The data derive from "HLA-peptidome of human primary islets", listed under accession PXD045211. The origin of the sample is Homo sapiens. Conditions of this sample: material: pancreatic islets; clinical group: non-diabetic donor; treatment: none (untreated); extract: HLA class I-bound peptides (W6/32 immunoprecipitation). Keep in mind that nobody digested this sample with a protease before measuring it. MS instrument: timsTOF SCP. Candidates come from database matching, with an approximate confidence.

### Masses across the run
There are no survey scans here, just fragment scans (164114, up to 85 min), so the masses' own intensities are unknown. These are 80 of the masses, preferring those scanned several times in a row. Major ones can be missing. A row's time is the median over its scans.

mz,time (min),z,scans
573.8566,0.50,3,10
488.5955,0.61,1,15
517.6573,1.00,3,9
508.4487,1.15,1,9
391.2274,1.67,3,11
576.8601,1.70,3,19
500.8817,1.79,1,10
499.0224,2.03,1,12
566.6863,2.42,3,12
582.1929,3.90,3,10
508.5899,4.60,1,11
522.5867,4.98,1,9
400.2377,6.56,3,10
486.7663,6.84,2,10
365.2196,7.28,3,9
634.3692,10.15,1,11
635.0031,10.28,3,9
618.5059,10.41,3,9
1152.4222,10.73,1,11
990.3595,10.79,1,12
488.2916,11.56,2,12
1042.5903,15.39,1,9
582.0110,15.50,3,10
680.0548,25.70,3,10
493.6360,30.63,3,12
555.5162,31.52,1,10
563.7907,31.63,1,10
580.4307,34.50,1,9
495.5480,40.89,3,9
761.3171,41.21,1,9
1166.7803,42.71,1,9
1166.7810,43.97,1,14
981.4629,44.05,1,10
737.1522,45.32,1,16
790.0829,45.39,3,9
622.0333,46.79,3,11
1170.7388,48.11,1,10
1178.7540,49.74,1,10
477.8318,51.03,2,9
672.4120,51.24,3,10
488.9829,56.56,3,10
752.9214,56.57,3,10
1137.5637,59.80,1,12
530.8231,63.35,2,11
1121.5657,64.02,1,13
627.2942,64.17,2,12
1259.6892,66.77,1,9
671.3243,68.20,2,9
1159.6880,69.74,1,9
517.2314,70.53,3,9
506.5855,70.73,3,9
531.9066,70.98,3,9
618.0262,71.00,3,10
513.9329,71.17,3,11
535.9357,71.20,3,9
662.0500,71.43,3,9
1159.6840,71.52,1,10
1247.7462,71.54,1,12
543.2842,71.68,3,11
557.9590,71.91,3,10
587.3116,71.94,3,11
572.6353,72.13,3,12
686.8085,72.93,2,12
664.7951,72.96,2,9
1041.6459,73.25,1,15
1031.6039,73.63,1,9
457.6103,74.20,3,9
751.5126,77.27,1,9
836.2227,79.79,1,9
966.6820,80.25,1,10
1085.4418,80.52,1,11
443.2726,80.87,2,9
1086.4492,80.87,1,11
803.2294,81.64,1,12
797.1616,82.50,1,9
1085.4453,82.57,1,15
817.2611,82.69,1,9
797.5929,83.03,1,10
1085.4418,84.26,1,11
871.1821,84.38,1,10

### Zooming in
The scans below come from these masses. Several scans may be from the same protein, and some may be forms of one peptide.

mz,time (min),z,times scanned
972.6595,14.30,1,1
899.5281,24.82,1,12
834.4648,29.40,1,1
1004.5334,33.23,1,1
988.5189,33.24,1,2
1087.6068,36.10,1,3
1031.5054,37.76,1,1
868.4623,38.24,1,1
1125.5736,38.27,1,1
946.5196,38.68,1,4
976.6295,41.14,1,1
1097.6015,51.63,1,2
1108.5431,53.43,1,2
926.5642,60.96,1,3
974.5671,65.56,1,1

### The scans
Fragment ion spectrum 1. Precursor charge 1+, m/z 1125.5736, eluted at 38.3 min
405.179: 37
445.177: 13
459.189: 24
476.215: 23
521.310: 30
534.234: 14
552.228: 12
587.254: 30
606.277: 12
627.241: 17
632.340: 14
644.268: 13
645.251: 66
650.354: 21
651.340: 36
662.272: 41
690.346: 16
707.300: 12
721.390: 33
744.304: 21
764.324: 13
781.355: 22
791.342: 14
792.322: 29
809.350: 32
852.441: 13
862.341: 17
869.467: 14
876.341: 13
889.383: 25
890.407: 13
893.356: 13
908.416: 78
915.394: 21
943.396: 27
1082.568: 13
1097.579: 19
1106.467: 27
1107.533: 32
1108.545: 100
Annotation: y5 (521.310); y6 +E (650.354); y7 +A (721.390); b3 +QEF (405.179); b4 +A (476.215); b7 +EGF (809.350); b8 +V (908.416); y6-18 (632.340); b5-18 (587.254); b6-18 (644.268); b6-17 (645.251); b7-18 (791.342); b7-17 (792.322); b8-18 (890.407); a7 (781.355); precursor-17 (1108.545)
Proposed peptide: QEFAEGFVKA - near certain, 99%

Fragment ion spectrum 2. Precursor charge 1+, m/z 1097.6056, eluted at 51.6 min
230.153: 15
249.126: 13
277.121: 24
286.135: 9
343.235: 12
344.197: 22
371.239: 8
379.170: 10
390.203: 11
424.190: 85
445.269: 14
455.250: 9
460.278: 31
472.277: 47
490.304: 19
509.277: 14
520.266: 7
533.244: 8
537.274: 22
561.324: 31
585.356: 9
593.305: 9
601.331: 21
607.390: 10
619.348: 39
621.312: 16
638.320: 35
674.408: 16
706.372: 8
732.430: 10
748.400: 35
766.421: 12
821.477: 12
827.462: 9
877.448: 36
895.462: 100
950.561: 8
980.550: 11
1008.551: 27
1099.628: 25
Annotation: y4 (460.278); y5 +T (561.324); y6 +L (674.408); y7 +F (821.477); b2 +FE (277.121); b3 +F (424.190); b4 +L (537.274); b5 +T (638.320); b6 +K (766.421); b7 +E (895.462); b8 +L (1008.551); b6-18 (748.400); b7-18 (877.448); a2 (249.126); a4 (509.277); a8 (980.550); int TK (230.153); int LTK (343.235); int EFL (390.203); int LTKE (472.277); int FLTK (490.304)
Proposed peptide: FEFLTKELA - near certain, 99%

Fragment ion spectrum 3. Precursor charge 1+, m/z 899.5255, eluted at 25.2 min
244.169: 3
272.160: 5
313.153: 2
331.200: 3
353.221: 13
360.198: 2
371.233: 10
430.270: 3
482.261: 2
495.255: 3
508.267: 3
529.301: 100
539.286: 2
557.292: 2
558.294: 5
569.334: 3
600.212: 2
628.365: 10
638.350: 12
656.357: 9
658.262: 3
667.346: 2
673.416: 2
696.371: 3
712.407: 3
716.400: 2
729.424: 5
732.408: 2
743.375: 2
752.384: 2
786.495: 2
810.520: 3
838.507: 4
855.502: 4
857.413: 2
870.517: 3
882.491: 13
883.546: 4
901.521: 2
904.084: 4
Annotation: y2 +PK (244.169); y3 +S (331.200); y5 +PT (529.301); y6 +V (628.365); y7 +T (729.424); b3 +GLT (272.160); b4 +V (371.233); b6 +PT (569.334); b7 +S (656.357); y7-17 (712.407); b4-18 (353.221); b7-18 (638.350); precursor-17 (882.491)
Proposed peptide: GLTVPTSPK - near certain, 99%

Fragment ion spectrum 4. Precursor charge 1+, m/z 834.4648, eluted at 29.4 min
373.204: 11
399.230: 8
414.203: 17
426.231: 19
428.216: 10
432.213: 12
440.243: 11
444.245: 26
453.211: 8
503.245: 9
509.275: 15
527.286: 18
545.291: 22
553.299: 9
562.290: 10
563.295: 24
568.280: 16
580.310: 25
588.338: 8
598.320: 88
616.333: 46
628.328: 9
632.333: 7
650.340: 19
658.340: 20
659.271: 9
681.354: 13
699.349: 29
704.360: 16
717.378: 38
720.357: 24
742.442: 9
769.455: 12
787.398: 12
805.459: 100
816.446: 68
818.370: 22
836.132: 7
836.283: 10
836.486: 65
Annotation: y6 (563.295); y7 +S (650.340); b4 (373.204); b5 +A (444.245); b6 +T (545.291); b7 +A (616.333); b8 +T (717.378); y7-18 (632.333); b5-18 (426.231); b6-18 (527.286); b7-18 (598.320); b8-18 (699.349); a7 (588.338); precursor-18 (816.446)
Proposed peptide: ALSTATATV - near certain, 99%

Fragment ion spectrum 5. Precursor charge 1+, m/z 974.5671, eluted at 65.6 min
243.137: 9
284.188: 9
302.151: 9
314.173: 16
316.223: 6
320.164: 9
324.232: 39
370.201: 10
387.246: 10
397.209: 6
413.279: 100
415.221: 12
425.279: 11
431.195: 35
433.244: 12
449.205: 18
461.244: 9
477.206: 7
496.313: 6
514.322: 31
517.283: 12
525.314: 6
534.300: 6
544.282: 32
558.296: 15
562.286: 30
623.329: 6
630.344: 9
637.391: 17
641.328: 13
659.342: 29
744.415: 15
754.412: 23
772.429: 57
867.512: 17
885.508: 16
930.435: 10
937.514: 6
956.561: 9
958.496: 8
Annotation: y3 +LLA (316.223); y4 +P (413.279); y5 +T (514.322); b2 +IE (243.137); b3 +A (314.173); b4 +F (461.244); b5 +T (562.286); b6 +P (659.342); b7 +L (772.429); b8 +L (885.508); y5-18 (496.313); b5-18 (544.282); b6-18 (641.328); b7-18 (754.412); b8-18 (867.512); a4 (433.244); a5 (534.300); precursor-18 (956.561); int AFT-18 (302.151); int AFT (320.164); int PLL (324.232); int TPLL (425.279); int EAFT (449.205)
Proposed peptide: IEAFTPLLA - near certain, 99%

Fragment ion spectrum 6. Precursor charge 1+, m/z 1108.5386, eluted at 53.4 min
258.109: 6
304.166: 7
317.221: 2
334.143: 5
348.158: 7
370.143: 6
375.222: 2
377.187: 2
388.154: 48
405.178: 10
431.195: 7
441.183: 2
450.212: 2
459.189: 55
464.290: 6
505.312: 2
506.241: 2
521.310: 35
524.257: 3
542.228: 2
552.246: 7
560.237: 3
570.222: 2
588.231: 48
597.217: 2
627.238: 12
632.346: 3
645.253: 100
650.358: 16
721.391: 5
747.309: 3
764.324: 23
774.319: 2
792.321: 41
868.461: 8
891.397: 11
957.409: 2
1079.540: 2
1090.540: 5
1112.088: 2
Compared with scan 1, the neutral mass is about 17.03 Da lighter. Shared peaks include scan 1's y5, y6 and y7. Moved by the same mass: that scan's b3 to 388.154, b4 to 459.189, b7 to 792.321, b8 to 891.397.
Annotation: y3 +VKA (317.221); y4 +F (464.290); y5 +G (521.310); y6 +E (650.358); y7 +A (721.391); y8 +F (868.461); b3 +(-17.03)-QEF (388.154); b4 +A (459.189); b5 +E (588.231); b6 +G (645.253); b7 +F (792.321); b8 +V (891.397); y6-18 (632.346); b5-18 (570.222); b6-18 (627.238); b7-18 (774.319); a4 (431.195); a5 (560.237); a7 (764.324); precursor-18 (1090.540); int AEG (258.109); int GFV (304.166); int EGF (334.143); int EFA (348.158); int FAEG (405.178)
Proposed peptide: (-17.03)-QEFAEGFVKA - near certain, 99%

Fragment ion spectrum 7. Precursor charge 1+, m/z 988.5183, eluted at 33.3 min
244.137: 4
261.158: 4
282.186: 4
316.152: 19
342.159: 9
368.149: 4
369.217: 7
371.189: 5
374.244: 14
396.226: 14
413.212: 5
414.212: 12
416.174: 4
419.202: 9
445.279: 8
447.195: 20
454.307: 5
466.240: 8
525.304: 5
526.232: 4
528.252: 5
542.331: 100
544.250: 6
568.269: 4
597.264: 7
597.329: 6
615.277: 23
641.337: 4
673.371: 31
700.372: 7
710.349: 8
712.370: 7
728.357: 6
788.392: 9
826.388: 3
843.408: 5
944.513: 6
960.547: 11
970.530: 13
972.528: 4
Annotation: y2 +NK (261.158); y3 +I (374.244); y4 +A (445.279); y5 +P (542.331); y6 +M (673.371); y7 +D (788.392); b3 +SID (316.152); b4 +M (447.195); b5 +P (544.250); b6 +A (615.277); b7 +I (728.357); y5-17 (525.304); b5-18 (526.232); b6-18 (597.264); b7-18 (710.349); a4 (419.202); a7 (700.372); precursor-18 (970.530); int PAI (282.186); int PAIN (396.226)
Proposed peptide: SIDMPAINK - near certain, 99%

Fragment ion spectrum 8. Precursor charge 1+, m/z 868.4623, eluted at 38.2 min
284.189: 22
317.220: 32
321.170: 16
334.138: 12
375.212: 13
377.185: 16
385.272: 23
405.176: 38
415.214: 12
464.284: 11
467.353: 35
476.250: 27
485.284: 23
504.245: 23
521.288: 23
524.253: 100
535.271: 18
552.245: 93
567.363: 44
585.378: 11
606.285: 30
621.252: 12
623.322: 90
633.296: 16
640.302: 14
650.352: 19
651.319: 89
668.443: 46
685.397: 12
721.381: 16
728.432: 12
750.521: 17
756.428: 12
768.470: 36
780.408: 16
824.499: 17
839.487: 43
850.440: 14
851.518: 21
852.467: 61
Relative to scan 1, this peptide measures about 257.11 Da lighter. Shared peaks include scan 1's y6 and y7. Moved by the same mass: scan 1's b7 to 552.245 (b5 here), b8 to 651.319 (b6 here).
Annotation: y3 +VKA (317.220); y4 +F (464.284); y6 +EG (650.352); y7 +A (721.381); b4 (405.176); b5 +F (552.245); b6 +V (651.319); b6-18 (633.296); a4 (377.185); a5 (524.253); a6 (623.322); precursor-18 (850.440); int EGF (334.138)
Proposed peptide: FAEGFVKA - near certain, 99%

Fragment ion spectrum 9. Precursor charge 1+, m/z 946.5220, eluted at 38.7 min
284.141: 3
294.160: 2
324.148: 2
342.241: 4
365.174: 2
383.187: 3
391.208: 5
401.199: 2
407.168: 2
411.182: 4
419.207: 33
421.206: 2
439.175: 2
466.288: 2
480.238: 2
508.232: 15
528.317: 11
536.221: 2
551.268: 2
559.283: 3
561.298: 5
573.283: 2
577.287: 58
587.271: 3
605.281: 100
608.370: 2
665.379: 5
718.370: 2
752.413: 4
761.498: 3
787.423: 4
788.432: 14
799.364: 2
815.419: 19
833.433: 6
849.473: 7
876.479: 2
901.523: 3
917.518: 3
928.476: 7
Annotation: y3 +PLI (342.241); y4 +W (528.317); y5 +H (665.379); y6 +S (752.413); y7 +P (849.473); b4 (419.207); b5 +W (605.281); b7 +PL (815.419); b4-18 (401.199); b5-18 (587.271); a4 (391.208); a5 (577.287); a7 (787.423); int WP (284.141); int HW (324.148); int SHW (411.182); int HWP (421.206); int PSHW (508.232); int PSHWPL (718.370)
Proposed peptide: PPSHWPLI - near certain, 99%

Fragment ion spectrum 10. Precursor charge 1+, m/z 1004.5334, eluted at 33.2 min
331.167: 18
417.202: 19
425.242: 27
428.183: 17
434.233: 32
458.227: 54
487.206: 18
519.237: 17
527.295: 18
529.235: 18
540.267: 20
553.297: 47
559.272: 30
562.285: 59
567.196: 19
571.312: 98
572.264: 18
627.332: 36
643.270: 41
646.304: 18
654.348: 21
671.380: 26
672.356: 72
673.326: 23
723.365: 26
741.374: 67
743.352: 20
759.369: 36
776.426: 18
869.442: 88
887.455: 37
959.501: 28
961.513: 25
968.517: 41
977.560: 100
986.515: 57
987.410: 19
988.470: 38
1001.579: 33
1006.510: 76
Annotation: y4 (434.233); y5 +Q (562.285); b5 (571.312); b6 +T (672.356); b7 +S (759.369); b8 +Q (887.455); y4-17 (417.202); y6-17 (646.304); b4-18 (425.242); b5-18 (553.297); b6-18 (654.348); b7-18 (741.374); b8-18 (869.442); precursor-18 (986.515); int TQT (331.167); int LDTQ (458.227)
Proposed peptide: LLDTQTSQV - near certain, 99%

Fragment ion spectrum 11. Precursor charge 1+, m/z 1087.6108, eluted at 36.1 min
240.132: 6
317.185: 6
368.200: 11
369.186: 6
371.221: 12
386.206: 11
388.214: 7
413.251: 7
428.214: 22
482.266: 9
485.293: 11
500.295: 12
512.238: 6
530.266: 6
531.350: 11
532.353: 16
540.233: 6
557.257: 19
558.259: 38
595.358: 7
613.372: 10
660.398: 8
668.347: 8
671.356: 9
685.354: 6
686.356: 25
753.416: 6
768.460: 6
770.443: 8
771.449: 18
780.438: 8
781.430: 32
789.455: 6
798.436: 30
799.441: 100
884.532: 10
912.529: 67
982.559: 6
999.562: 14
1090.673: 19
Annotation: y5 (531.350); y6 +E (660.398); b4 (428.214); b5 +E (557.257); b6 +K (685.354); b7 +L (798.436); y7-18 (770.443); b5-17 (540.233); int QEK (386.206)
Proposed peptide: GEIQEKLLSA - very likely, 90%

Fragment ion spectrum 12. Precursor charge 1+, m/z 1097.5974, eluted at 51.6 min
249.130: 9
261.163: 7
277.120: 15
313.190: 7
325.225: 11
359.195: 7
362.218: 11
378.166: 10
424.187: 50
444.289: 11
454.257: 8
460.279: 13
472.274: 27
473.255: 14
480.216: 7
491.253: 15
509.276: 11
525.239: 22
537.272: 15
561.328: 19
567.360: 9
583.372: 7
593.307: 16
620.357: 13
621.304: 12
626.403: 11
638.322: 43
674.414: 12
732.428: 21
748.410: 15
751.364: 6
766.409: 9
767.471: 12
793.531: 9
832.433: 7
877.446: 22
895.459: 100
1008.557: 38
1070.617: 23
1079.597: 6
Same precursor as scan 2 and at about the same time. Recurring here: scan 2's b4, b5, b6, b7, b8, y4, y5 and y6.
Annotation: y4 (460.279); y5 +T (561.328); y6 +L (674.414); b2 +FE (277.120); b3 +F (424.187); b4 +L (537.272); b5 +T (638.322); b6 +K (766.409); b7 +E (895.459); b8 +L (1008.557); b6-18 (748.410); b7-18 (877.446); a2 (249.130); a4 (509.276); precursor-18 (1079.597); int FL (261.163); int TKE (359.195); int LTKE (472.274); int EFLT (491.253)
Proposed peptide: FEFLTKELA - near certain, 99%

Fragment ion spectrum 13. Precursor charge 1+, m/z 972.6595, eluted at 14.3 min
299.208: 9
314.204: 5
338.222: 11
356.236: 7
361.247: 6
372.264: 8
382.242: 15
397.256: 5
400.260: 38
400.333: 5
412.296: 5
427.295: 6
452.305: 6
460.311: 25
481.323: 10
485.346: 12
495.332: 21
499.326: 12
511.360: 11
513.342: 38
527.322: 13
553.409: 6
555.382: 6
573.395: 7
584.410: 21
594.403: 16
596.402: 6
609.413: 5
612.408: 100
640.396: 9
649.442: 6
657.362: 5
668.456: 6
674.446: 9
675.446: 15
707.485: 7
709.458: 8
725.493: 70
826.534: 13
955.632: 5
Annotation: y3 +ITK (361.247); y4 +V (460.311); y5 +I (573.395); y6 +T (674.446); b3 +LGK (299.208); b4 +T (400.260); b5 +I (513.342); b6 +V (612.408); b7 +I (725.493); b8 +T (826.534); y5-18 (555.382); b4-18 (382.242); b5-18 (495.332); b6-18 (594.403); b7-18 (707.485); a4 (372.264); a5 (485.346); a6 (584.410); precursor-17 (955.632); int TIV (314.204); int TIVI (427.295)
Proposed peptide: LGKTIVITK - near certain, 99%

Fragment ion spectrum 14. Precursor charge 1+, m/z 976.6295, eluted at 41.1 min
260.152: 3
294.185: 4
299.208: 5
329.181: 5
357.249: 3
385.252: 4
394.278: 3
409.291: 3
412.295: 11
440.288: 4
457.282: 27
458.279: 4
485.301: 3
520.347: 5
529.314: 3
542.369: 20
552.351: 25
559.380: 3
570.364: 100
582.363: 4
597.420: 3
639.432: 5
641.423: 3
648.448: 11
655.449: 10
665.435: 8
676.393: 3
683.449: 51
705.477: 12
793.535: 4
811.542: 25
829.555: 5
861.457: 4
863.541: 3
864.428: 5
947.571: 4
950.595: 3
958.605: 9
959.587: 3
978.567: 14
Annotation: y2 +KF (294.185); y4 +IL (520.347); y5 +K (648.448); y6 +G (705.477); b4 (329.181); b5 +K (457.282); b6 +I (570.364); b7 +L (683.449); b8 +K (811.542); b6-18 (552.351); b7-18 (665.435); b8-18 (793.535); a6 (542.369); a7 (655.449); precursor-18 (958.605); precursor-17 (959.587); int IGK (299.208); int IGKI (412.295); b5 M+1 (458.279)
Proposed peptide: SAIGKILKF - near certain, 99%

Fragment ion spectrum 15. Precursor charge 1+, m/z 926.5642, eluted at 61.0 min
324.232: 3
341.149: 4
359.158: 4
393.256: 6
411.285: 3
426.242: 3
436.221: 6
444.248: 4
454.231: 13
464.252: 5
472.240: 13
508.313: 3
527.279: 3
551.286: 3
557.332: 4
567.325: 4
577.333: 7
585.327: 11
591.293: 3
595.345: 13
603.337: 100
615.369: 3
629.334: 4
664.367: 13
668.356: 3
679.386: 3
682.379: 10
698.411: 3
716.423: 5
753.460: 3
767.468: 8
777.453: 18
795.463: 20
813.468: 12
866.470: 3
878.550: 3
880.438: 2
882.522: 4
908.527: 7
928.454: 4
Annotation: y6 (603.337); y7 +L (716.423); y8 +P (813.468); b3 +LPL (324.232); b5 +PS (508.313); b6 +S (595.345); b7 +S (682.379); b8 +I (795.463); y6-18 (585.327); y7-18 (698.411); b6-18 (577.333); b7-18 (664.367); b8-18 (777.453); a8 (767.468); int PSSS (359.158); int PSSSI (472.240)
Proposed peptide: LPLPSSSIL - near certain, 99%

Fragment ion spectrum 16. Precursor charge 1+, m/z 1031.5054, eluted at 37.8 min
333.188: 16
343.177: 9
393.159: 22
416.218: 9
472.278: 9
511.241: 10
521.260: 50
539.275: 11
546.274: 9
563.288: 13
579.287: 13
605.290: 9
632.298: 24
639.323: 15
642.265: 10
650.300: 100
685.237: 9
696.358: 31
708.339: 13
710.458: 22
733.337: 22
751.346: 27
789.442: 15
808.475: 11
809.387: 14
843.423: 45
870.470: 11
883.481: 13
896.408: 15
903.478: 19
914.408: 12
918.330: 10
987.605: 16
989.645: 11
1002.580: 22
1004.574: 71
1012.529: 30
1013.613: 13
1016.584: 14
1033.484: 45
Annotation: y4 (511.241); y6 +GK (696.358); y7 +F (843.423); b4 (393.159); b5 +K (521.260); b6 +E (650.300); b7 +T (751.346); b8 +Y (914.408); b6-18 (632.298); b7-18 (733.337); b8-18 (896.408); int FGK (333.188); int GKET (416.218)
Proposed peptide: GMFGKETYV - near certain, 99%

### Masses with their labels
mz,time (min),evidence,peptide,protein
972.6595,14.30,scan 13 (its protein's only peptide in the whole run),LGKTIVITK,ZMAT2 (rests on one peptide)
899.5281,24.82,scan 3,GLTVPTSPK,PDCD4
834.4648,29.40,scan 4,ALSTATATV,EPPK1
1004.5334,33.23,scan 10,LLDTQTSQV,EPPK1
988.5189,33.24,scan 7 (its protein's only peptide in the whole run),SIDMPAINK,CEL (rests on one peptide)
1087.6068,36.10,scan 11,GEIQEKLLSA,EPPK1
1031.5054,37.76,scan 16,GMFGKETYV,EPPK1
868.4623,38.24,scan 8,FAEGFVKA,JUND
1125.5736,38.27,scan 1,QEFAEGFVKA,JUND
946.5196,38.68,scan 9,PPSHWPLI,CTNNB1
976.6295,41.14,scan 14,SAIGKILKF,RANBP6
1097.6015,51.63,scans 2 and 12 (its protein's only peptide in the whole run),FEFLTKELA,DDT (or a close relative) (rests on one peptide)
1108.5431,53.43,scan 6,(-17.03)-QEFAEGFVKA,JUND
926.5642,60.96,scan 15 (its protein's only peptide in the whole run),LPLPSSSIL,HIP1R (rests on one peptide)
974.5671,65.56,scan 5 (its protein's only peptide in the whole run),IEAFTPLLA,POLA2 (rests on one peptide)

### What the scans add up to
- Scans 1, 6 and 8: 2 peptides of Transcription factor JunD (JUND, P17535). These scans cover residues 134-143 of its 347 residues.
- Scans 4, 10, 11 and 16: 4 peptides of Epiplakin (EPPK1, P58107). These scans cover residues 490-498, 1384-1392, 1632-1640 and 2294-2303 of its 5088 residues.